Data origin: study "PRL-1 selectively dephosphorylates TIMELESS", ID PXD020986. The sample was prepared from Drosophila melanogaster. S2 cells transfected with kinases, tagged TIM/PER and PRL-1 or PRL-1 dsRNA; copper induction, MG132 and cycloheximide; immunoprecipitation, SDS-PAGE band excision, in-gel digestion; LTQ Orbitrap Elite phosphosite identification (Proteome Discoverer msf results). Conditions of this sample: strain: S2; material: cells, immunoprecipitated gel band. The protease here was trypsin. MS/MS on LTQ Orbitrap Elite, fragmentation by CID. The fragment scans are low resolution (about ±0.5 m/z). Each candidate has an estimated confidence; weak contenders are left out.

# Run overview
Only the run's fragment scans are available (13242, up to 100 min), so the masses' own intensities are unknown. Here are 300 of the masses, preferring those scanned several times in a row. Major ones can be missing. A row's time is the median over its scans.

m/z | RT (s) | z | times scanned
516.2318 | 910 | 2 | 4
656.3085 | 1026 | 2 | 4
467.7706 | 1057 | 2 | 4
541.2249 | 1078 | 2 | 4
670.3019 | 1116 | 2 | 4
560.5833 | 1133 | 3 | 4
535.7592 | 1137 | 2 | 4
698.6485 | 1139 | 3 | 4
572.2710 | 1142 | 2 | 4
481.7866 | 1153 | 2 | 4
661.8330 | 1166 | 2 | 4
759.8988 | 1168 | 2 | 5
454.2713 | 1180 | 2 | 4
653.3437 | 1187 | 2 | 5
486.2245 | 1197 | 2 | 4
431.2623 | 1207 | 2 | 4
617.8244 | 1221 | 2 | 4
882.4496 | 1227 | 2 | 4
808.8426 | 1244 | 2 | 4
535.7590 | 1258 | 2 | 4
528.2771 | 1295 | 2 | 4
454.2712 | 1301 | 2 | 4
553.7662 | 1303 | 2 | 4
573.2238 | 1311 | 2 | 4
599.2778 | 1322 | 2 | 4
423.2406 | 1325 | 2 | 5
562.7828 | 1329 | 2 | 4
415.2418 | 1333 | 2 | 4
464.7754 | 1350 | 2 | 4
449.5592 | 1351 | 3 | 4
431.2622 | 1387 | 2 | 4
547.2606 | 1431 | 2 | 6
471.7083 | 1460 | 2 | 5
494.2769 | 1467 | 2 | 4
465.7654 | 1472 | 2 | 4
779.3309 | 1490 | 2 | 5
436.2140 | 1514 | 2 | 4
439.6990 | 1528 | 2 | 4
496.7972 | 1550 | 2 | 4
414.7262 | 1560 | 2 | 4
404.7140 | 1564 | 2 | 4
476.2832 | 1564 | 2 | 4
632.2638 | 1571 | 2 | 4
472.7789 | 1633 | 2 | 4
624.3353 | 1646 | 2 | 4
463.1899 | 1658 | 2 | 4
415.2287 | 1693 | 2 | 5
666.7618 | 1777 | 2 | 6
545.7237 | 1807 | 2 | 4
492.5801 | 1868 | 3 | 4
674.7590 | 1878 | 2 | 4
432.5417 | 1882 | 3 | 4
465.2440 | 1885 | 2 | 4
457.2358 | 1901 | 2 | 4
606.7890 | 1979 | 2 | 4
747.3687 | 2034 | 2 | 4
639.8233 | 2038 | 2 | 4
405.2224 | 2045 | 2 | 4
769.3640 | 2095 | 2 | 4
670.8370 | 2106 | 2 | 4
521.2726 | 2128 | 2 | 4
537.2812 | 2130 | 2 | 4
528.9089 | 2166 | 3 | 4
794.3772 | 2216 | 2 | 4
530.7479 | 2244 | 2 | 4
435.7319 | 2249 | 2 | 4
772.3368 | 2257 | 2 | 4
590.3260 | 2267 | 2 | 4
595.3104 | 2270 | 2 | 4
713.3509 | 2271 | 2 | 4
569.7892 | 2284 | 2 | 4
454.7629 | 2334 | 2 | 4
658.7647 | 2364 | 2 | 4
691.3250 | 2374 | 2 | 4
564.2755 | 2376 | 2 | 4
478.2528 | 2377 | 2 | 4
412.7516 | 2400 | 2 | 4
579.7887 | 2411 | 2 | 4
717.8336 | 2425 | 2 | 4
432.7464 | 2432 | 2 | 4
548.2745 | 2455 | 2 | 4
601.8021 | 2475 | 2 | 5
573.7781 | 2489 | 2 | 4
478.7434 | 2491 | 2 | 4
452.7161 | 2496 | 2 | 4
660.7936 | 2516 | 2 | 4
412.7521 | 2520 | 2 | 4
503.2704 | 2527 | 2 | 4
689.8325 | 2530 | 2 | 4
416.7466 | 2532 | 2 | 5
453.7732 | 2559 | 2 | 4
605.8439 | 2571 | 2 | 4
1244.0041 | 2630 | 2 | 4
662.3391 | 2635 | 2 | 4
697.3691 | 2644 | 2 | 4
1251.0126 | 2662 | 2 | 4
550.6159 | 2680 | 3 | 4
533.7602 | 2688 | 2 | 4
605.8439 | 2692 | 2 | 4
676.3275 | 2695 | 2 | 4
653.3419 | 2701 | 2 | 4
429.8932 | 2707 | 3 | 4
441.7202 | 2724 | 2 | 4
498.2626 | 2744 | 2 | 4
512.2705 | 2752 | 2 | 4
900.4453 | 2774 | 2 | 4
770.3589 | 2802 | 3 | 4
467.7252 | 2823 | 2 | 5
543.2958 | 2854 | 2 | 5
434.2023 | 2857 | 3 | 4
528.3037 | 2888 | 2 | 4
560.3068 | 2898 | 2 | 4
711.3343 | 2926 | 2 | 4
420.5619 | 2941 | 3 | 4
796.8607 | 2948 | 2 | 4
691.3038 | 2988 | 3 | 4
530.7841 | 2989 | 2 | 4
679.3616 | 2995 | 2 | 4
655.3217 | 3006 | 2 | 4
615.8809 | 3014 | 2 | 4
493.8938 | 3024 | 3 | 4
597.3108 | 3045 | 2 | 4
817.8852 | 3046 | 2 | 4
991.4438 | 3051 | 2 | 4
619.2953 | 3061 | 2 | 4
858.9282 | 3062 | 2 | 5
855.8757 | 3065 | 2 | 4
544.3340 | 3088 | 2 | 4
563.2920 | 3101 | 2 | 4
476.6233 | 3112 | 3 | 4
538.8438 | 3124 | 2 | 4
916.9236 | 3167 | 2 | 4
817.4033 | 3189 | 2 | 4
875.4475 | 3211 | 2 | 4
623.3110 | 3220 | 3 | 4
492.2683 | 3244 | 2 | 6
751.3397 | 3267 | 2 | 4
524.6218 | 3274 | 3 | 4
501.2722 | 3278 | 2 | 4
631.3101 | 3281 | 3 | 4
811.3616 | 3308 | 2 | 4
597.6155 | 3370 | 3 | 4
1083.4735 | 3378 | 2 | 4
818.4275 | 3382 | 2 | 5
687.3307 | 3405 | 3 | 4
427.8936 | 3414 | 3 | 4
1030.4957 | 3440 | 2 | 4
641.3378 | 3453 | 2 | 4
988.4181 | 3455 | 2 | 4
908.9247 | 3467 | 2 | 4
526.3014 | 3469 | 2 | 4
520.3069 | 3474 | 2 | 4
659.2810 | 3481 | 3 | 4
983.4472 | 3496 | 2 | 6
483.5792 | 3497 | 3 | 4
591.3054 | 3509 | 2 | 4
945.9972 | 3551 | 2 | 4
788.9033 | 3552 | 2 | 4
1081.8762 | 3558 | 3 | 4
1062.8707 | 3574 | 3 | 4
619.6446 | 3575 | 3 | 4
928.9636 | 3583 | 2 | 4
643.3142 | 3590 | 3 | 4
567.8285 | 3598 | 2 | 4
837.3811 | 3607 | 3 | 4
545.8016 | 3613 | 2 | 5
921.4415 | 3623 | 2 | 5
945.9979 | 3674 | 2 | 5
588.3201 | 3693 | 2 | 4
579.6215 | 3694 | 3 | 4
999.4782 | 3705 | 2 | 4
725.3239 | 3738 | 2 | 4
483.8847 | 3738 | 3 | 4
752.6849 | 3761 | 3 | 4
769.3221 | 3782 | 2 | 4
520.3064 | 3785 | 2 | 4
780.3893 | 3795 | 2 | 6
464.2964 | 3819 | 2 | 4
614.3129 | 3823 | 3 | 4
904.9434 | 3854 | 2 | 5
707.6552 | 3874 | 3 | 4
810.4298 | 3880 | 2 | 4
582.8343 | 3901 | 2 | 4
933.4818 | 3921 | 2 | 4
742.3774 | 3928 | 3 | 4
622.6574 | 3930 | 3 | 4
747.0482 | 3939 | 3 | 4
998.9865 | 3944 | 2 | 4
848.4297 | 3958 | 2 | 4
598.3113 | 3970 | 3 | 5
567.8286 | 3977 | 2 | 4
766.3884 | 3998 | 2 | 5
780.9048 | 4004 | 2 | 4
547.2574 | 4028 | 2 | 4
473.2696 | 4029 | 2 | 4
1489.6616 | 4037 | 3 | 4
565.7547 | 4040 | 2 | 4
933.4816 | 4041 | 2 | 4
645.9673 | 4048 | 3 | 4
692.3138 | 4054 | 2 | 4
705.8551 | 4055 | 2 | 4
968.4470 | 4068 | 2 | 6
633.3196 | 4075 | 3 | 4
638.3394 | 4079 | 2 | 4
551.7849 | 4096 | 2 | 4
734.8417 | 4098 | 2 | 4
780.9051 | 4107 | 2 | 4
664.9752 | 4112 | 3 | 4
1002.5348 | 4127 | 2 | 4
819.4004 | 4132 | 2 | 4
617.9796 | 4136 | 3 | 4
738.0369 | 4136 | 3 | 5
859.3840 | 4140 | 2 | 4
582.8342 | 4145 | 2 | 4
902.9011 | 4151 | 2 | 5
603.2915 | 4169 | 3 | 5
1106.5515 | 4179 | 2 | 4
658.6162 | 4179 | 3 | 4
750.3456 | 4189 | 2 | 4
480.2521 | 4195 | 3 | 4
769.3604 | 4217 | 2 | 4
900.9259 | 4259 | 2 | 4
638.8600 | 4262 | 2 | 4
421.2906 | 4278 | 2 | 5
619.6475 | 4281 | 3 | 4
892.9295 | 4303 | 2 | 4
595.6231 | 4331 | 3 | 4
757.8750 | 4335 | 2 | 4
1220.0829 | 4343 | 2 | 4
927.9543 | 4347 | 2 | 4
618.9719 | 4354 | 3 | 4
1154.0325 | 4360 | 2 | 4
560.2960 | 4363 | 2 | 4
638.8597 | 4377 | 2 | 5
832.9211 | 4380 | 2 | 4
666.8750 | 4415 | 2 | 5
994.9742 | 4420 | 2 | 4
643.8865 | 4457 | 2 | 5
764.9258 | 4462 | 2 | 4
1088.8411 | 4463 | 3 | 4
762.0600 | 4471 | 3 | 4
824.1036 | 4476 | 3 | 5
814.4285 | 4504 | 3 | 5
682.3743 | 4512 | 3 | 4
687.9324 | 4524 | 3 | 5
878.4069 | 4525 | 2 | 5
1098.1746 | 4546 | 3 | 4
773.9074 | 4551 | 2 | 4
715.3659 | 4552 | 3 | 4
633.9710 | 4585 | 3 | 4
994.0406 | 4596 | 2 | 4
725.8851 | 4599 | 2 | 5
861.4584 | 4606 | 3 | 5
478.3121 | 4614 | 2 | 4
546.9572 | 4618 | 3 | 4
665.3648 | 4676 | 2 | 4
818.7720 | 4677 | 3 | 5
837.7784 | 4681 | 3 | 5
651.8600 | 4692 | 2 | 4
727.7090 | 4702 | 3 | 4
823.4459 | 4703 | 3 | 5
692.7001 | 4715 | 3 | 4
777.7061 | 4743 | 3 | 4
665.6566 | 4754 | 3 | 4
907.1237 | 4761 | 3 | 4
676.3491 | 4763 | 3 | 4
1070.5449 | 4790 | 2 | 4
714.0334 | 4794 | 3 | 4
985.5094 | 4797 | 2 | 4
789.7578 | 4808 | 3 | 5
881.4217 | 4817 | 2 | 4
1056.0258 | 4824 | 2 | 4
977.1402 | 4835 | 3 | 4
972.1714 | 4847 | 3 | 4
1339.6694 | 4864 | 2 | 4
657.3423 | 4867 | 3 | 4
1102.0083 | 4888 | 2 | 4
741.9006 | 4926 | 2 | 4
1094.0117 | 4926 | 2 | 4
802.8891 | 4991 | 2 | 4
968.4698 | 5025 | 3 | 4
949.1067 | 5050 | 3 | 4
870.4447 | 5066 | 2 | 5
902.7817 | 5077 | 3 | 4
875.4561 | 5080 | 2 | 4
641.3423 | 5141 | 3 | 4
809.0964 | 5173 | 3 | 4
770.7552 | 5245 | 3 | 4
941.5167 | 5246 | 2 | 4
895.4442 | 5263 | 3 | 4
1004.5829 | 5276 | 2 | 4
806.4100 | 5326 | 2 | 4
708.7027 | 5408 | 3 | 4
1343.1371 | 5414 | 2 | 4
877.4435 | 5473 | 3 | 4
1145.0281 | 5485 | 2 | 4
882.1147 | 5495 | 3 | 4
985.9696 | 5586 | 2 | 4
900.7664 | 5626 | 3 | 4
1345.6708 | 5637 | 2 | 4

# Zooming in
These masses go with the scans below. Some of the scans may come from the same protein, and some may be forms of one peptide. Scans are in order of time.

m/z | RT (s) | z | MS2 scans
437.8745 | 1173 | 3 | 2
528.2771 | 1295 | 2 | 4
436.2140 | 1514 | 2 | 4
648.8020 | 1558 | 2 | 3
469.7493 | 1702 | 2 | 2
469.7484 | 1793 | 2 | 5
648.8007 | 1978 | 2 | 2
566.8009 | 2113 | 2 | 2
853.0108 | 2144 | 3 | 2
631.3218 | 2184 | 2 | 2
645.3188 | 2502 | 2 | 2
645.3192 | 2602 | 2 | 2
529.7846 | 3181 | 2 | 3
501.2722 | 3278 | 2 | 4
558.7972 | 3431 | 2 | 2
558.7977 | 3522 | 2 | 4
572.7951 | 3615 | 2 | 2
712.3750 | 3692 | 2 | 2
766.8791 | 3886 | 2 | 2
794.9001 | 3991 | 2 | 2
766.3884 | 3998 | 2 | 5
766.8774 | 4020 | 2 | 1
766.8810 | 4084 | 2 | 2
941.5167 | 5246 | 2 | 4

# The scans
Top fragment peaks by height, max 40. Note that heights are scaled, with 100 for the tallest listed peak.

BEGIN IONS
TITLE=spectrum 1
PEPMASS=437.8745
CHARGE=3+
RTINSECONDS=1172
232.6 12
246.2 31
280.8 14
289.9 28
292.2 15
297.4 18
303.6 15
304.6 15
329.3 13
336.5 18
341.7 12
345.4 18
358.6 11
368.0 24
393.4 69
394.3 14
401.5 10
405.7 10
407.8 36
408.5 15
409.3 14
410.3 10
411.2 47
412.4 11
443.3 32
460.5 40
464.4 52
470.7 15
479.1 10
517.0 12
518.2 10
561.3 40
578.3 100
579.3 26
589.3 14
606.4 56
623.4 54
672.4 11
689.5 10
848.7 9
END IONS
Peak assignments: y5 (578.3) | y3 (393.4) | b5 (606.4) | y4 (464.4) | b8^2 (460.5) | b4 (443.3) | y2 (246.2) | y5^2 (289.9) | y5 M+1 (579.3) | b6^2 (368.0) | y3 M+1 (394.3)
Proposed peptides:
#1 KGQEYQNAM(ox)AR	99%
From: Protein timeless (tim, P49021)

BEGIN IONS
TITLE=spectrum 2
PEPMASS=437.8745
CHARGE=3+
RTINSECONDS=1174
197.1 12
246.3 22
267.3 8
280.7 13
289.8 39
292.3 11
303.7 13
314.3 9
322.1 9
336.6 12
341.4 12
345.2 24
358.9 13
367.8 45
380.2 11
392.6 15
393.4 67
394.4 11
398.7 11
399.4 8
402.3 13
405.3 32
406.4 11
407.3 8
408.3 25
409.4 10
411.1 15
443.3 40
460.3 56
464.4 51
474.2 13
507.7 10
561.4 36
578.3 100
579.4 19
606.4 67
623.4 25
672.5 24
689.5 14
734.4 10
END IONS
Same precursor as scan 1 and at about the same time. Recurring here: scan 1's b5, b6^2, b8^2, y2, y3, y4, y5 and y5^2.
Peak assignments: y5 (578.3) | b5 (606.4) | y3 (393.4) | b8^2 (460.3) | y4 (464.4) | b6^2 (367.8) | b4 (443.3) | y5^2 (289.8) | y2 (246.3) | y5 M+1 (579.4) | b6-H2O^2 (358.9) | b5^2 (303.7) | y3 M+1 (394.4) | b6 (734.4) | b3 (314.3)
Proposed peptides:
#1 KGQEYQNAM(ox)AR	99%
From: Protein timeless (tim, P49021)

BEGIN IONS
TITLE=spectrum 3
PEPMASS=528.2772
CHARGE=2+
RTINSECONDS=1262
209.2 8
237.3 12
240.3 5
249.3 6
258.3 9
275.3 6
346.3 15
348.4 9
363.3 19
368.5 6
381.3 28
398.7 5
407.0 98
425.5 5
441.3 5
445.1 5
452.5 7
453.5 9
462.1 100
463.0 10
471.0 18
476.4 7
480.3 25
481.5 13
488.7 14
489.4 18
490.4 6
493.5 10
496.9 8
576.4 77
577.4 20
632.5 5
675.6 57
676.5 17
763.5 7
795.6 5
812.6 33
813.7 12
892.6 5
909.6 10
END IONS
Peak assignments: y7^2 (407.0) | y5 (576.4) | y6 (675.6) | y7 (812.6) | b3 (381.3) | b4 (480.3) | y5 M+1 (577.4) | b3-H2O (363.3) | y4 (489.4) | y8^2 (471.0) | y6 M+1 (676.5) | y7 M+1 (813.7) | b8 (909.6) | y2-NH3 (258.3) | b7-H2O (763.5) | y2 (275.3) | y4 M+1 (490.4) | b8-NH3 (892.6) | y7-NH3 (795.6)
Proposed peptides:
#1 DQHVSTLQK	99%
From: Protein timeless (tim, P49021)

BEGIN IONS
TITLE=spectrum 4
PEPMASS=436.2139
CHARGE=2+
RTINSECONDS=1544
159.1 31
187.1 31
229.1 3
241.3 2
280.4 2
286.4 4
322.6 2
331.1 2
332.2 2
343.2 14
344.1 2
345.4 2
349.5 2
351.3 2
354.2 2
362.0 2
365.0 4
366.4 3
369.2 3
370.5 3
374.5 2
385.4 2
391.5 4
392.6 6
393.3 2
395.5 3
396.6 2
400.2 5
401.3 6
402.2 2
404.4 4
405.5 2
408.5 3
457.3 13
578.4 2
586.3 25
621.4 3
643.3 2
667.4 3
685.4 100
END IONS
Peak assignments: y5 (685.4) | b2 (187.1) | a2 (159.1) | y4 (586.3) | y5^2 (343.2) | y3 (457.3) | b3 (286.4) | y5-H2O (667.4) | b5 (578.4)
Proposed peptides:
#1 SVVEYM(ox)K	99%
From: Protein timeless (tim, P49021)

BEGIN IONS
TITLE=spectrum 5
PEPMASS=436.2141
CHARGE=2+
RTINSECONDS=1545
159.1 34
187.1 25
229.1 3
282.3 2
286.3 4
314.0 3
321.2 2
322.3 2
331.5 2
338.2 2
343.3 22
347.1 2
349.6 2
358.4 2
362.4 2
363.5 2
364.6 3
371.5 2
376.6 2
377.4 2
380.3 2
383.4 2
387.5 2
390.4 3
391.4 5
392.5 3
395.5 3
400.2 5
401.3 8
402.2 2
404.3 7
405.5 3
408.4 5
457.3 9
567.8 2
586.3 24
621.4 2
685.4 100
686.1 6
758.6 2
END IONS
The same precursor as scan 4 and at about the same time. Recurring here: scan 4's b2, b3, y3, y4, y5 and y5^2.
Peak assignments: y5 (685.4) | a2 (159.1) | b2 (187.1) | y4 (586.3) | y5^2 (343.3) | y3 (457.3) | b3 (286.3)
Proposed peptides:
#1 SVVEYM(ox)K	98%
From: Protein timeless (tim, P49021)

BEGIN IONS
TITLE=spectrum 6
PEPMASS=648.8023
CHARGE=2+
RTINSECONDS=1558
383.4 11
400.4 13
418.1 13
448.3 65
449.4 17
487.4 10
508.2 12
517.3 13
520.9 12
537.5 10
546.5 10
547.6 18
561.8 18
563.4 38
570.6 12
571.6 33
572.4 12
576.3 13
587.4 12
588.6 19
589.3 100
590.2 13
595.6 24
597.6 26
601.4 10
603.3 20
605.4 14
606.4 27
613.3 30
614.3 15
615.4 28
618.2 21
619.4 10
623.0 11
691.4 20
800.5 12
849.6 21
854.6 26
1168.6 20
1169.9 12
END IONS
Peak assignments: b5-NH3 (589.3) | y4 (448.3) | y5 (563.4) | b5 (606.4) | y7 (854.6) | b7 (849.6) | y6 (691.4) | y10 (1168.6) | y4 M+1 (449.4) | b5-NH3 M+1 (590.2)
Proposed peptides:
#1 KGQEYQN(deam)AMAR	98%
From: Protein timeless (tim, P49021)

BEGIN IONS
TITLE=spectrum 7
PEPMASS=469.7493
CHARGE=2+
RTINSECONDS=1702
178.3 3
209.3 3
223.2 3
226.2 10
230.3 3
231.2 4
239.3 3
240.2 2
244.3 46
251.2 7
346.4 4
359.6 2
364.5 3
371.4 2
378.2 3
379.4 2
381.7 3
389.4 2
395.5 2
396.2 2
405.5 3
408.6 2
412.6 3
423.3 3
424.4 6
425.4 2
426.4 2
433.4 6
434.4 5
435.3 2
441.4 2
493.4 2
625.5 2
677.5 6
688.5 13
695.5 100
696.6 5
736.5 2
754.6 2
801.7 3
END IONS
Peak assignments: b6 (695.5) | y2 (244.3) | y6 (688.5) | y2-H2O (226.2) | b2 (251.2) | b6-H2O (677.5) | b6 M+1 (696.6) | b3-H2O (346.4) | a2 (223.2) | y7 (801.7) | b3 (364.5) | b4 (493.4)
Proposed peptides:
#1 HILESDPK	99%
From: Protein timeless (tim, P49021)

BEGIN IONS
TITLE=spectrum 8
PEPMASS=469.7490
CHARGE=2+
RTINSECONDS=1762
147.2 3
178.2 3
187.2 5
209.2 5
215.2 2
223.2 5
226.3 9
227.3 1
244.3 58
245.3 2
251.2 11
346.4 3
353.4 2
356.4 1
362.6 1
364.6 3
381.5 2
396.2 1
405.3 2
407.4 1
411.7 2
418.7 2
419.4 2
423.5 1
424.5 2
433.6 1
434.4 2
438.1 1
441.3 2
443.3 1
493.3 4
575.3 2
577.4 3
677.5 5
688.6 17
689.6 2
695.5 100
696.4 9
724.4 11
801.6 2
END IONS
Same precursor as scan 7. Recurring here: that scan's b2, b4, b6, y2, y6 and y7.
Peak assignments: b6 (695.5) | y2 (244.3) | y6 (688.6) | b2 (251.2) | b6 M+1 (696.4) | y2-H2O (226.3) | a2 (223.2) | b6-H2O (677.5) | b4 (493.3) | b3-H2O (346.4) | y1 (147.2) | y7 (801.6) | y6 M+1 (689.6)
Proposed peptides:
#1 HILESDPK	99%
From: Protein timeless (tim, P49021)

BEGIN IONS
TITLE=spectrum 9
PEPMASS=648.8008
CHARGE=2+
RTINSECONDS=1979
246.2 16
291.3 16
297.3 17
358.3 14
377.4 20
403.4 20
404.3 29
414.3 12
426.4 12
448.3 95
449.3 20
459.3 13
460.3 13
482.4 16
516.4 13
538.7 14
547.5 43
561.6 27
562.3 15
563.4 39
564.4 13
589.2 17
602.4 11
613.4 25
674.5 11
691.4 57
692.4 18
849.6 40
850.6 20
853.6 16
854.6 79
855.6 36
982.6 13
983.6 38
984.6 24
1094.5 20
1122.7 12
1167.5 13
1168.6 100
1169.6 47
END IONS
The same precursor as scan 6, but 7 min later. Recurring here: that scan's b7, y4, y5, y6, y7 and y10.
Peak assignments: y10 (1168.6) | y4 (448.3) | y7 (854.6) | y6 (691.4) | y10 M+1 (1169.6) | y9-H2O^2 (547.5) | b7 (849.6) | y5 (563.4) | y8 (983.6) | y7 M+1 (855.6) | y8 M+1 (984.6) | y3 (377.4) | b7 M+1 (850.6) | y4 M+1 (449.3) | y6 M+1 (692.4) | b3-NH3 (297.3) | y2 (246.2) | y5 M+1 (564.4) | b10 (1122.7) | b4-NH3 (426.4)
Proposed peptides:
#1 KGQEYQN(deam)AMAR	95%
From: Protein timeless (tim, P49021)

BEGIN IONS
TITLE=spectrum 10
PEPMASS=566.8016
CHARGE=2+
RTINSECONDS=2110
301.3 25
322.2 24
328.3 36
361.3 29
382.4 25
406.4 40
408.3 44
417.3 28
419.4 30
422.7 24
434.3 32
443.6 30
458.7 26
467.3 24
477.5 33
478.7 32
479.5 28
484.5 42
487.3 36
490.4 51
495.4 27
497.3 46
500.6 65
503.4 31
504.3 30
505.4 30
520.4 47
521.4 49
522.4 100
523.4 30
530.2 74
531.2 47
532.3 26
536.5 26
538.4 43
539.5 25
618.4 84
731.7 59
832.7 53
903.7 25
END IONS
Peak assignments: y5 (618.4) | y6 (731.7) | y7 (832.7) | y4 (490.4) | y10^2 (538.4) | y3 (361.3) | b4 (301.3) | y8 (903.7)
Proposed peptides:
#1 GTAATLQEVSR	99%
From: Protein timeless (tim, P49021)

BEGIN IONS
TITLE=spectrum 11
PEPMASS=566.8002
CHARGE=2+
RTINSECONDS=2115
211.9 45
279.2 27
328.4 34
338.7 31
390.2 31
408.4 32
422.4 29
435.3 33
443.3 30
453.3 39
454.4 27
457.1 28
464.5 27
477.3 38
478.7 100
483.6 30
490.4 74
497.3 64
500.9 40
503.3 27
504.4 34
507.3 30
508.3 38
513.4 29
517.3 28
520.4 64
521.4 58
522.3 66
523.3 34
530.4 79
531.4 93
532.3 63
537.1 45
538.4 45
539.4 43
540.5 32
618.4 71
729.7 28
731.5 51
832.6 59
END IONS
Same precursor as scan 10 and at about the same time. Shared peaks include that scan's y4, y5, y6, y7 and y10^2.
Peak assignments: y4 (490.4) | y5 (618.4) | y7 (832.6) | y6 (731.5) | y10^2 (538.4)
Proposed peptides:
#1 GTAATLQEVSR	99%
From: Protein timeless (tim, P49021)

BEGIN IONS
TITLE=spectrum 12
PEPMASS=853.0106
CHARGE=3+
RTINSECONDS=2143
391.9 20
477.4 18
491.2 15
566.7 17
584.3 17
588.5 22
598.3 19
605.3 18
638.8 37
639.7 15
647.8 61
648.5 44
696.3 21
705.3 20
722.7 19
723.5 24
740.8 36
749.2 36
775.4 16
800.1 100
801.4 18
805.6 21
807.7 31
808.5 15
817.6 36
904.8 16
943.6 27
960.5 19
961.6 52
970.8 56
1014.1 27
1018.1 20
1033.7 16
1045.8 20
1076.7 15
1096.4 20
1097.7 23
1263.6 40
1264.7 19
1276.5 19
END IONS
Peak assignments: y13^2 (647.8) | b13 (1263.6) | y15^2 (749.2) | y8 (807.7) | y14^2 (705.3) | y11 (1096.4) | b10 (960.5) | b13 M+1 (1264.7) | y6 (605.3) | y8 M+1 (808.5) | y5 (491.2)
Proposed peptides:
#1 QGSGDSSPMLTSDPTSDSSDNGSN(deam)GR	80%
#2 QGSGDSSPMLTSDPTSDSSDN(deam)GSNGR	5%
The site of the modification is ambiguous.
From: Protein timeless (tim, P49021)

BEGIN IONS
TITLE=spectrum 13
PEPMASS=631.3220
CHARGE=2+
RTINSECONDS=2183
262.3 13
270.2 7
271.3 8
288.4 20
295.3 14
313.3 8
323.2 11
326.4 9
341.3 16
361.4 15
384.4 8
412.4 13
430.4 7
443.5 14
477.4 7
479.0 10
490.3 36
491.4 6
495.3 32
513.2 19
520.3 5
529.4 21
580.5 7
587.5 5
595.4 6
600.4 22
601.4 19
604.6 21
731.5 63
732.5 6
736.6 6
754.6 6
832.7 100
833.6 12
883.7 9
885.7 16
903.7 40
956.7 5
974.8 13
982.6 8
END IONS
Relative to scan 10, the neutral mass is about 129.04 Da heavier. Recurring here: that scan's y3, y4, y6, y7 and y8. Moved by the same mass: that scan's b4 to 430.4 (b5 here).
Peak assignments: y7 (832.7) | y6 (731.5) | y8 (903.7) | y4 (490.3) | y5-H2O (600.4) | b3 (288.4) | b4-H2O (341.3) | y8-H2O (885.7) | y3 (361.4) | b5-H2O (412.4) | y9 (974.8) | y2 (262.3) | y7 M+1 (833.6) | b9-H2O (883.7) | b10-H2O (982.6) | b3-NH3 (271.3) | b5 (430.4) | b3-H2O (270.2) | b8-H2O (754.6) | y4 M+1 (491.4) | y6 M+1 (732.5) | y9-H2O (956.7)
Proposed peptides:
#1 EGTAATLQEVSR	99%
From: Protein timeless (tim, P49021)

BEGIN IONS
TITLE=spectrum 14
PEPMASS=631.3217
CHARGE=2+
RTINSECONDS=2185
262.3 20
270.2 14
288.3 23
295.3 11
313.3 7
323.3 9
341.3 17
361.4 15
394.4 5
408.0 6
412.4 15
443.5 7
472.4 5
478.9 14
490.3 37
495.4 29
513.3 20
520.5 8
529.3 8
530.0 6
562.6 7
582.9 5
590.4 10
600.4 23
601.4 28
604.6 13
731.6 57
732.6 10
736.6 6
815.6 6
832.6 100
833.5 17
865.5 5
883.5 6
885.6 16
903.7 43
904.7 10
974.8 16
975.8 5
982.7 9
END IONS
Same precursor as scan 13 and at about the same time. Shared peaks include scan 13's b3, y2, y3, y4, y6, y7 and y8.
Peak assignments: y7 (832.6) | y6 (731.6) | y8 (903.7) | y4 (490.3) | y5-NH3 (601.4) | b3 (288.3) | b6-H2O (513.3) | y2 (262.3) | y7 M+1 (833.5) | b4-H2O (341.3) | y8-H2O (885.6) | b5-H2O (412.4) | y3 (361.4) | b3-H2O (270.2) | y9-H2O^2 (478.9) | y8 M+1 (904.7) | y6 M+1 (732.6) | b10-H2O (982.7) | y8-H2O^2 (443.5) | y7-H2O^2 (408.0) | y7-NH3 (815.6) | b9-H2O (883.5) | y4-H2O (472.4)
Proposed peptides:
#1 EGTAATLQEVSR	99%
From: Protein timeless (tim, P49021)

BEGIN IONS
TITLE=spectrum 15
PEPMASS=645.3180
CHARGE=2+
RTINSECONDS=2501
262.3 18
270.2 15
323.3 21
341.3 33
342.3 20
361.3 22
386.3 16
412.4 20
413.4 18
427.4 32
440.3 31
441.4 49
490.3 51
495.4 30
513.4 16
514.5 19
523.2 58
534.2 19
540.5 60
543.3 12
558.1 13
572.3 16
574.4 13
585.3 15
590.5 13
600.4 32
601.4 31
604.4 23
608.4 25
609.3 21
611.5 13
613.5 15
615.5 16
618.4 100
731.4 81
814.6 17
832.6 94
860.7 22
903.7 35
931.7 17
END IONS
Peak assignments: y5 (618.4) | y6 (731.4) | y4 (490.3) | y5-H2O (600.4) | y7 (860.7) | y3 (361.3) | y2 (262.3) | y8 (931.7) | b3-H2O (270.2)
Proposed peptides:
#1 EGTAAT(fo)LQEVSR	45%
#2 EGT(fo)AATLQEVSR	25%
#3 (fo)-EGTAATLQEVSR	5%
The site of the modification is ambiguous.
From: Protein timeless (tim, P49021), if the peptide is right

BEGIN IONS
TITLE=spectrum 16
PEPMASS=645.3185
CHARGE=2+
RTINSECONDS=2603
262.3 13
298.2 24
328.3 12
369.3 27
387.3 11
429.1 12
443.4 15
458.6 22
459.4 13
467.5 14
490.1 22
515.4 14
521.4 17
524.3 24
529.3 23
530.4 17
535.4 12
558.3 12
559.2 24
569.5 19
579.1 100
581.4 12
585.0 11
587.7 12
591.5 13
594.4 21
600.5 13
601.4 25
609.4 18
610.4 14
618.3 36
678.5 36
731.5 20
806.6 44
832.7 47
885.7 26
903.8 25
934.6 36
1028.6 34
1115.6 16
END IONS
Relative to scan 13, this peptide measures about 27.99 Da heavier. The peaks in common include that scan's y2, y4, y6, y7 and y8.
Peak assignments: y7 (832.7) | y5 (618.3) | b10 (1028.6) | b4-H2O (369.3) | y8-H2O (885.7) | y8 (903.8) | y5-NH3 (601.4) | b3-H2O (298.2) | b6 (559.2) | y4 (490.1) | y6 (731.5) | b11 (1115.6) | y2 (262.3) | y5-H2O (600.5) | b4 (387.3)
Proposed peptides:
#1 (fo)-EGTAATLQEVSR	70%
#2 EGT(fo)AATLQEVSR	20%
The site of the modification is ambiguous.
From: Protein timeless (tim, P49021)

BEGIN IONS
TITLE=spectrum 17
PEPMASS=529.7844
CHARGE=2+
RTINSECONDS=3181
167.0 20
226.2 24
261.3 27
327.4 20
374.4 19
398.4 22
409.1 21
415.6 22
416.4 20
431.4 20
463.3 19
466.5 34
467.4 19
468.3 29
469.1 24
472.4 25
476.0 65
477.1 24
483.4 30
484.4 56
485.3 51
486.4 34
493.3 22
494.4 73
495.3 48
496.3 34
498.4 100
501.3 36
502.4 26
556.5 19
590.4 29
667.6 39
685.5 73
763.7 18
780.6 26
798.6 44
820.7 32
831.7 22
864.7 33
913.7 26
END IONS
Peak assignments: b5 (685.5) | b6 (798.6) | y7 (864.7) | y2 (261.3) | b6-H2O (780.6) | b3 (409.1) | b4 (556.5) | y3 (374.4) | y6 (763.7)
Proposed peptides:
#1 (cam)-HTIFELNK	60%
#2 H(cam)TIFELNK	30%
The site of the modification is ambiguous.
From: Protein timeless (tim, P49021)

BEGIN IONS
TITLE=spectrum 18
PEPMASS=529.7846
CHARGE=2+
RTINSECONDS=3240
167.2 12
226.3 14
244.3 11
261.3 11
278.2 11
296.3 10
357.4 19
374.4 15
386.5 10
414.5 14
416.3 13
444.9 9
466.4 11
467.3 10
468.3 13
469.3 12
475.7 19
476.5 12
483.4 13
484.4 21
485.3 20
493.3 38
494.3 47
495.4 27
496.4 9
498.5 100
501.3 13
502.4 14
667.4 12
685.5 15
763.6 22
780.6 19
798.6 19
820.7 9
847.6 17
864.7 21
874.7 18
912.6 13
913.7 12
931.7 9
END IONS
Peak assignments: y6 (763.6) | y7 (864.7) | y3-NH3 (357.4) | b6-H2O (780.6) | b6 (798.6) | y3 (374.4) | b5 (685.5) | b7 (912.6) | a1 (167.2) | b5-H2O (667.4) | y2-NH3 (244.3) | y2 (261.3) | b2-H2O (278.2) | b2 (296.3)
Proposed peptides:
#1 H(cam)TIFELNK	55%
#2 (cam)-HTIFELNK	35%
The site of the modification is ambiguous.
From: Protein timeless (tim, P49021)

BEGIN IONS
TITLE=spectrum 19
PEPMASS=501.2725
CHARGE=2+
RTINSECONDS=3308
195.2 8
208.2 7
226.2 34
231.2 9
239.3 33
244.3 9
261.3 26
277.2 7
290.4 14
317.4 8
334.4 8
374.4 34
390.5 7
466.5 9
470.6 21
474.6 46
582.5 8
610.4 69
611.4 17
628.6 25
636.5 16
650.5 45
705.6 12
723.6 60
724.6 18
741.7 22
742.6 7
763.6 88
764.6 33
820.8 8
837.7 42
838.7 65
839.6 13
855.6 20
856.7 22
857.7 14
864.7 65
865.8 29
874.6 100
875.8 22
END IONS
Peak assignments: y6 (763.6) | b5-H2O (610.4) | y7 (864.7) | b6-H2O (723.6) | y5 (650.5) | y3 (374.4) | y6 M+1 (764.6) | b2 (239.3) | y7 M+1 (865.8) | y2 (261.3) | b5 (628.6) | b7 (855.6) | b6-H2O M+1 (724.6) | b5-H2O M+1 (611.4) | y2-NH3 (244.3) | b3-H2O (334.4)
Proposed peptides:
#1 HTIFELNK	99%
From: Protein timeless (tim, P49021)

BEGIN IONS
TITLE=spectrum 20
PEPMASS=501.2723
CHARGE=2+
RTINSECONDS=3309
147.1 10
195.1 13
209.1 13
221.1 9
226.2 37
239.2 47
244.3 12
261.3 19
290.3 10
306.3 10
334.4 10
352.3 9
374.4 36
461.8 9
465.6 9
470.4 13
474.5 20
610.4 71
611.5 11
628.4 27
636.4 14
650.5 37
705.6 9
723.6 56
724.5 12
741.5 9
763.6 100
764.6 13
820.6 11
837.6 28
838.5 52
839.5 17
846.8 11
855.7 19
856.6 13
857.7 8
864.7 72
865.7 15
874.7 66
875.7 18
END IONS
The same precursor as scan 19 and at about the same time. Shared peaks include that scan's b2, b5, b7, y2, y3, y5, y6 and y7.
Peak assignments: y6 (763.6) | y7 (864.7) | b5-H2O (610.4) | b6-H2O (723.6) | b7-NH3 (838.5) | b2 (239.2) | y5 (650.5) | y3 (374.4) | b7-H2O (837.6) | b5 (628.4) | y2 (261.3) | b7 (855.7) | b7-NH3 M+1 (839.5) | y7 M+1 (865.7) | y6 M+1 (764.6) | y2-NH3 (244.3) | b6-H2O M+1 (724.5) | b5-H2O M+1 (611.5) | b3-H2O (334.4) | y1 (147.1) | b3 (352.3) | b6 (741.5)
Proposed peptides:
#1 HTIFELNK	99%
From: Protein timeless (tim, P49021)

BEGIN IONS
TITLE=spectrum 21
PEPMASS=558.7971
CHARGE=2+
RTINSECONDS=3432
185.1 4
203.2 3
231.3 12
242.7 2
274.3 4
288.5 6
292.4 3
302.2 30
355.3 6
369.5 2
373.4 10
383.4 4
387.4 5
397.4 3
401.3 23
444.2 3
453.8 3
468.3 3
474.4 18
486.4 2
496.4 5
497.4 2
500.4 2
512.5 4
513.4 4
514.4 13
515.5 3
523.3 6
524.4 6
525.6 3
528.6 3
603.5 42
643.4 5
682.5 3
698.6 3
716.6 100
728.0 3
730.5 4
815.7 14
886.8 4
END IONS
Peak assignments: y6 (716.6) | y5 (603.5) | b3 (302.2) | b4 (401.3) | y4 (474.4) | y7 (815.7) | b5 (514.4) | b2 (231.3) | a4 (373.4) | y2 (288.5) | b5-H2O (496.4) | y3 (387.4) | b6 (643.4) | a3 (274.3) | b7 (730.5) | b4-H2O (383.4) | y8 (886.8) | b5 M+1 (515.5) | a2 (203.2) | y6-H2O (698.6) | y3-H2O (369.5) | b5-H2O M+1 (497.4) | a5 (486.4)
Proposed peptides:
#1 DDAVLESVIR	99%
From: Protein timeless (tim, P49021)

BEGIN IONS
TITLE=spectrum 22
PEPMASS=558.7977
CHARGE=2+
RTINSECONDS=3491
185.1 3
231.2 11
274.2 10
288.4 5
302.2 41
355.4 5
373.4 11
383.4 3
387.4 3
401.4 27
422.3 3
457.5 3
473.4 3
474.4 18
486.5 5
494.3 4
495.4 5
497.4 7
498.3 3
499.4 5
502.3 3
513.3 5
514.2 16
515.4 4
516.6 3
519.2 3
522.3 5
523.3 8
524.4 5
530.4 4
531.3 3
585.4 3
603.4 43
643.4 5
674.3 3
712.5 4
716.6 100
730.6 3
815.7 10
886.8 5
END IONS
The same precursor as scan 21. The peaks in common include that scan's b7, y2, y3, y4, y5, y6, y7 and y8.
Peak assignments: y6 (716.6) | y5 (603.4) | b3 (302.2) | b4 (401.4) | y4 (474.4) | b5 (514.2) | b2 (231.2) | a4 (373.4) | y7 (815.7) | a3 (274.2) | y2 (288.4) | b6 (643.4) | y8 (886.8) | b7-H2O (712.5) | y5-H2O (585.4) | y3 (387.4) | y4-NH3 (457.5) | b4-H2O (383.4) | b7 (730.6)
Proposed peptides:
#1 DDAVLESVIR	99%
From: Protein timeless (tim, P49021)

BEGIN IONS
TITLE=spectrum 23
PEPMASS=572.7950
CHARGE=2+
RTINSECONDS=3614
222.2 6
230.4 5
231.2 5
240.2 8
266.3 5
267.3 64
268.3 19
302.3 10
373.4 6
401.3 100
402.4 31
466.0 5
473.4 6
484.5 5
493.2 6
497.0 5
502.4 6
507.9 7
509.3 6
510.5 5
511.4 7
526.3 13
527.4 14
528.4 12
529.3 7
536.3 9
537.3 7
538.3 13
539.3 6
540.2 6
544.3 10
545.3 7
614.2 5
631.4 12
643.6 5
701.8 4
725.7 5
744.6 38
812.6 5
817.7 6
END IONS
Compared with scan 22, this peptide measures about 27.99 Da heavier. The peaks in common include that scan's b2, b3, b4 and b6. Moved by the same mass: that scan's y4 to 502.4, y5 to 631.4, y6 to 744.6.
Peak assignments: b4 (401.3) | y6 (744.6) | b4 M+1 (402.4) | y5 (631.4) | b3 (302.3) | y4 (502.4) | a4 (373.4) | b6 (643.6) | b2 (231.2) | y4-H2O (484.5)
Proposed peptides:
#1 DDAVLES(fo)VIR	85%
From: Protein timeless (tim, P49021)

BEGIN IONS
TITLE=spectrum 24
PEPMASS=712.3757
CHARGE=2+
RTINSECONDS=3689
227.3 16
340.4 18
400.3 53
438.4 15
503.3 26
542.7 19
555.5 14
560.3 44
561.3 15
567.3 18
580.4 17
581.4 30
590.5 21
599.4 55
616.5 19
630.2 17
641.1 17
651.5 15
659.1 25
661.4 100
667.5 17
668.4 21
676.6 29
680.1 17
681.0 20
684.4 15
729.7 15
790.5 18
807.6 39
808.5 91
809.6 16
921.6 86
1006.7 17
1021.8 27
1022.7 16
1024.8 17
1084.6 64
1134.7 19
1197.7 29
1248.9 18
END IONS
Peak assignments: y5 (661.4) | y6 (808.5) | y7 (921.6) | y8 (1084.6) | y9^2 (599.4) | y3 (400.3) | y4 (560.3) | y9 (1197.7) | b4 (503.3) | y9-H2O^2 (590.5) | b5 (616.5) | b3 (340.4) | b2 (227.3) | y6 M+1 (809.6) | y4 M+1 (561.3)
Proposed peptides:
#1 LLLYLM(ox)TC(cam)PQR	99%
From: Protein timeless (tim, P49021)

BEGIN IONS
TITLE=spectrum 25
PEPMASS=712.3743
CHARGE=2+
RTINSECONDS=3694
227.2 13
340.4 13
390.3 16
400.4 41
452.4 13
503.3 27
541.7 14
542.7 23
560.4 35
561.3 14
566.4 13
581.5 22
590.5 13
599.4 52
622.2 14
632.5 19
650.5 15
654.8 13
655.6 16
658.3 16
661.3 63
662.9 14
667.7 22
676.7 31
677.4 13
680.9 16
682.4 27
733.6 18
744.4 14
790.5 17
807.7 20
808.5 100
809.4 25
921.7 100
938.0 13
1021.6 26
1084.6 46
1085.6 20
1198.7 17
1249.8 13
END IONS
The same precursor as scan 24 and at about the same time. The peaks in common include scan 24's b4, y3, y4, y5, y6, y7, y8 and y9^2.
Peak assignments: y7 (921.7) | y6 (808.5) | y5 (661.3) | y9^2 (599.4) | y8 (1084.6) | y3 (400.4) | y4 (560.4) | b4 (503.3) | y6 M+1 (809.4) | y8 M+1 (1085.6) | y6-H2O (790.5) | y4 M+1 (561.3) | y9-H2O^2 (590.5) | b10 (1249.8) | b3 (340.4) | b2 (227.2)
Proposed peptides:
#1 LLLYLM(ox)TC(cam)PQR	99%
From: Protein timeless (tim, P49021)

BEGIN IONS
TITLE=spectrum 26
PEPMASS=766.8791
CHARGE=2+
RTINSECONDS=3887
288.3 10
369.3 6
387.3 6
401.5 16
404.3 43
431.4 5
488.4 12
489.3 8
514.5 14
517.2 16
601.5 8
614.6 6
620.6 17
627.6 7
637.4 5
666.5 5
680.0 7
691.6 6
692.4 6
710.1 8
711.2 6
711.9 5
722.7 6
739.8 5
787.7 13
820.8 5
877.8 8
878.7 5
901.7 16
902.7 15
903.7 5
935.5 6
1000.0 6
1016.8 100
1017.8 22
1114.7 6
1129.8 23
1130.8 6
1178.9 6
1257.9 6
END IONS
Peak assignments: y8 (1016.8) | b3 (404.3) | y9 (1129.8) | y8 M+1 (1017.8) | y3 (401.5) | b4 (517.2) | y7 (902.7) | y4 (514.5) | y6 (787.7) | y2 (288.3) | y5 (627.6) | y10 (1257.9) | b9-H2O (1114.7) | y9 M+1 (1130.8) | b3-NH3 (387.3) | y7 M+1 (903.7)
Proposed peptides:
#1 C(cam)DQINN(deam)C(cam)LLLLR	50%
#2 C(cam)DQIN(deam)NC(cam)LLLLR	45%
The site of the modification is ambiguous.
From: Protein timeless (tim, P49021)

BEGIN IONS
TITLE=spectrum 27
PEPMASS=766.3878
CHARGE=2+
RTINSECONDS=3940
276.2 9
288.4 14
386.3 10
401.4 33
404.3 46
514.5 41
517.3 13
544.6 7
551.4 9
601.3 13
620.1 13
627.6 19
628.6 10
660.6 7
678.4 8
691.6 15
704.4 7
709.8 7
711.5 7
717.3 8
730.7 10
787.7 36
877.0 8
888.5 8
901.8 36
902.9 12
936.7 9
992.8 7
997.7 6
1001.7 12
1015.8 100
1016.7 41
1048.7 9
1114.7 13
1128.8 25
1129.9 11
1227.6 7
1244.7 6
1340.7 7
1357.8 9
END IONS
Peak assignments: y8 (1015.8) | b3 (404.3) | y8 M+1 (1016.7) | y4 (514.5) | y6 (787.7) | y7 (901.8) | y3 (401.4) | y9 (1128.8) | y5 (627.6) | y2 (288.4) | b4 (517.3) | b9-NH3 (1114.7) | y7 M+1 (902.9) | y9 M+1 (1129.9) | b3-H2O (386.3) | y5 M+1 (628.6) | b11 (1357.8) | b2 (276.2) | b7-NH3 (888.5) | b11-NH3 (1340.7) | b10-NH3 (1227.6) | y8-H2O (997.7) | b10 (1244.7)
Proposed peptides:
#1 C(cam)DQINNC(cam)LLLLR	99%
From: Protein timeless (tim, P49021)

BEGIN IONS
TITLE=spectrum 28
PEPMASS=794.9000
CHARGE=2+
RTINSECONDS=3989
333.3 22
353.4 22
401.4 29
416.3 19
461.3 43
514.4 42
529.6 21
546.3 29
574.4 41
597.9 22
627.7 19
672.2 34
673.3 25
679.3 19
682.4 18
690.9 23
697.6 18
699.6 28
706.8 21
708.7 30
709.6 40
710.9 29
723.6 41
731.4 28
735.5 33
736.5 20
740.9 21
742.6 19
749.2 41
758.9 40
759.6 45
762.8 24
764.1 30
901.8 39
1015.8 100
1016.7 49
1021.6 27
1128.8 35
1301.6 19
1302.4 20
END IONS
Peak assignments: y8 (1015.8) | y8 M+1 (1016.7) | b3 (461.3) | y4 (514.4) | b4 (574.4) | y7 (901.8) | y9 (1128.8) | y3 (401.4) | a4 (546.3) | b2 (333.3) | y5 (627.7)
Proposed peptides:
#1 C(cam)D(cam)QINNC(cam)LLLLR	40%
#2 (cam)-C(cam)DQINNC(cam)LLLLR	30%
The site of the modification is ambiguous.
From: Protein timeless (tim, P49021), if the peptide is right

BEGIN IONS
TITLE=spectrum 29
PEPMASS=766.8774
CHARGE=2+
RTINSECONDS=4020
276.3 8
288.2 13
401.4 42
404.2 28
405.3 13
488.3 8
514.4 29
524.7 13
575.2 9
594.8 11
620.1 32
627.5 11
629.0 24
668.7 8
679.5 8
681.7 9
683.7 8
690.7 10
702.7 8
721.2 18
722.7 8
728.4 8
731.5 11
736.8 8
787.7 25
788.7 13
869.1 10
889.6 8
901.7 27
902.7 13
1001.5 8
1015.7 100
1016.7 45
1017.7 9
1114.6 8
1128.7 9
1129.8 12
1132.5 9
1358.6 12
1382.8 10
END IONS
Peak assignments: y3 (401.4) | y4 (514.4) | b3 (404.2) | y7 (901.7) | y6 (787.7) | y7 M+1 (902.7) | y6 M+1 (788.7) | y2 (288.2) | b11 (1358.6) | y9 (1129.8) | y5 (627.5) | b9 (1132.5) | b8-H2O (1001.5) | b2 (276.3) | b9-H2O (1114.6) | b6-H2O (728.4)
Proposed peptides:
#1 C(cam)DQIN(deam)NC(cam)LLLLR	40%
#2 C(cam)DQINN(deam)C(cam)LLLLR	30%
#3 C(cam)DQ(deam)INNC(cam)LLLLR	25%
The site of the modification is ambiguous.
From: Protein timeless (tim, P49021)

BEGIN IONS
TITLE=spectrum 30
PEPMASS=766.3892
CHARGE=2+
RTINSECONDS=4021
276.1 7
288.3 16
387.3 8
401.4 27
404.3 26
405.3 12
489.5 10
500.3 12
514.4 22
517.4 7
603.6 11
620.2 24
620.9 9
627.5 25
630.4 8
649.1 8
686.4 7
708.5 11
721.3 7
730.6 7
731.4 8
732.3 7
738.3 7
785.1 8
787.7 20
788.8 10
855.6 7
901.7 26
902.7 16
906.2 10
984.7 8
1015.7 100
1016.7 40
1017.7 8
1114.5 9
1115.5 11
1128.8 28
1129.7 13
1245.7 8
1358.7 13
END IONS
Same precursor as scan 27. Recurring here: that scan's y2, y3, y4, y5, y6, y7, y8 and y9.
Peak assignments: y8 (1015.7) | y8 M+1 (1016.7) | y9 (1128.8) | y3 (401.4) | y7 (901.7) | b3 (404.3) | y5 (627.5) | y4 (514.4) | y6 (787.7) | y2 (288.3) | y7 M+1 (902.7) | y9 M+1 (1129.7) | b4-NH3 (500.3) | y6 M+1 (788.8) | b9-NH3 (1114.5) | b3-NH3 (387.3) | b4 (517.4) | y11^2 (686.4) | b2 (276.1)
Proposed peptides:
#1 C(cam)DQINNC(cam)LLLLR	99%
From: Protein timeless (tim, P49021)

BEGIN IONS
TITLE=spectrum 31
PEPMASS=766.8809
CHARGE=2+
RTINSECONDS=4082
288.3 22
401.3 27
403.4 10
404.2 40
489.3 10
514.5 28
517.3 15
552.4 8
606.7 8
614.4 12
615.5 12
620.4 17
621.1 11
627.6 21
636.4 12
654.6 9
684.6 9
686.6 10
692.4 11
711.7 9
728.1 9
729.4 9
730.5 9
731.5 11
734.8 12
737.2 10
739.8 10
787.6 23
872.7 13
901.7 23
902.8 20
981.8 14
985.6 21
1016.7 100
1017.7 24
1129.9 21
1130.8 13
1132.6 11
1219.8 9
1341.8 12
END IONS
Compared with scan 30, the neutral mass is about 0.98 Da heavier. Recurring here: that scan's b3, b4, y2, y3, y4, y5, y6 and y7.
Peak assignments: y8 (1016.7) | b3 (404.2) | y4 (514.5) | y3 (401.3) | y8 M+1 (1017.7) | y6 (787.6) | y7 (901.7) | y2 (288.3) | y5 (627.6) | b4 (517.3) | b5-H2O (614.4) | b11-NH3 (1341.8) | b9 (1132.6) | a4 (489.3) | b6-NH3 (729.4)
Proposed peptides:
#1 C(cam)DQIN(deam)NC(cam)LLLLR	60%
#2 C(cam)DQINN(deam)C(cam)LLLLR	35%
The site of the modification is ambiguous.
From: Protein timeless (tim, P49021)

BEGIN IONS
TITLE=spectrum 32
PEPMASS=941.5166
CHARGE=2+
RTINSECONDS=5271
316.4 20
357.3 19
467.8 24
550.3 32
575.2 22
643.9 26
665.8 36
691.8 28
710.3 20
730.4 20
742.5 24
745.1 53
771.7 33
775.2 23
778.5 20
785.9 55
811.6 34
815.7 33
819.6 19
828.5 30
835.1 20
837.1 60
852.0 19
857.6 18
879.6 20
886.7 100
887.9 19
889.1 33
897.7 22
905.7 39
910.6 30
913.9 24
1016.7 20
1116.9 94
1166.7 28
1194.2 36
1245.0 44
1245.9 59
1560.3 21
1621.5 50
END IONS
Against scan 22, this peptide measures about 765.44 Da heavier. The peaks in common include that scan's y7 and y8. Moved by the same mass: that scan's b4 to 1166.7 (b11 here).
Peak assignments: y8 (886.7) | y10 (1116.9) | y11 (1245.0) | y7 (815.7) | b11 (1166.7) | y8 M+1 (887.9)
Proposed peptides:
#1 PLLENAKDDAVLESVIR	70%
From: Protein timeless (tim, P49021), if the peptide is right

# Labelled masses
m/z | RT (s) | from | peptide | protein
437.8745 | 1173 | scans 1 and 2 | KGQEYQNAM(ox)AR | tim
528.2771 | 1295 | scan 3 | DQHVSTLQK | tim
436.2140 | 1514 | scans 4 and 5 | SVVEYM(ox)K | tim
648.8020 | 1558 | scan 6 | KGQEYQN(deam)AMAR | tim
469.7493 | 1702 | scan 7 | HILESDPK | tim
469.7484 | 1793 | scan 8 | HILESDPK | tim
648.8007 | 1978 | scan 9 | KGQEYQN(deam)AMAR | tim
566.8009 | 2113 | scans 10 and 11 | GTAATLQEVSR | tim
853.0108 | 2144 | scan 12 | QGSGDSSPMLTSDPTSDSSDNGSN(deam)GR (site uncertain) | tim
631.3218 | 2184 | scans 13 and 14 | EGTAATLQEVSR | tim
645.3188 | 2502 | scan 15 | EGTAAT(fo)LQEVSR (only a guess) | tim, if the peptide is right
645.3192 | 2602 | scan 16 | (fo)-EGTAATLQEVSR (site uncertain) | tim
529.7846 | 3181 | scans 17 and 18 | (cam)-HTIFELNK (site uncertain) | tim
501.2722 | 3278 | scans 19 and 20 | HTIFELNK | tim
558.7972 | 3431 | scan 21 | DDAVLESVIR | tim
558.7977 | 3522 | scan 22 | DDAVLESVIR | tim
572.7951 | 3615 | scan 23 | DDAVLES(fo)VIR | tim
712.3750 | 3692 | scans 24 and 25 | LLLYLM(ox)TC(cam)PQR | tim
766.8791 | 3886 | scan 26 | C(cam)DQINN(deam)C(cam)LLLLR (site uncertain) | tim
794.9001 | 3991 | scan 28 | C(cam)D(cam)QINNC(cam)LLLLR (only a guess) | tim, if the peptide is right
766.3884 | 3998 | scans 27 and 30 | C(cam)DQINNC(cam)LLLLR | tim
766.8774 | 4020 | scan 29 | C(cam)DQIN(deam)NC(cam)LLLLR (site uncertain) | tim
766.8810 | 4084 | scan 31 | C(cam)DQIN(deam)NC(cam)LLLLR (site uncertain) | tim
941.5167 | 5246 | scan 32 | PLLENAKDDAVLESVIR (uncertain) | tim, if the peptide is right

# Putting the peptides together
- Scans 1, 2, 3, 4, 5, 6, 7, 8, 9, 10, 11, 12, 13, 14, 16, 17, 18, 19, 20, 21, 22, 23, 24, 25, 26, 27, 29, 30 and 31: 11 peptides of Protein timeless (tim, P49021). These scans cover residues 75-84, 110-117, 134-148, 154-165, 207-217, 234-242, 268-293 and 301-323 of its 1398 residues. Scans 15, 28 and 32 may belong here too.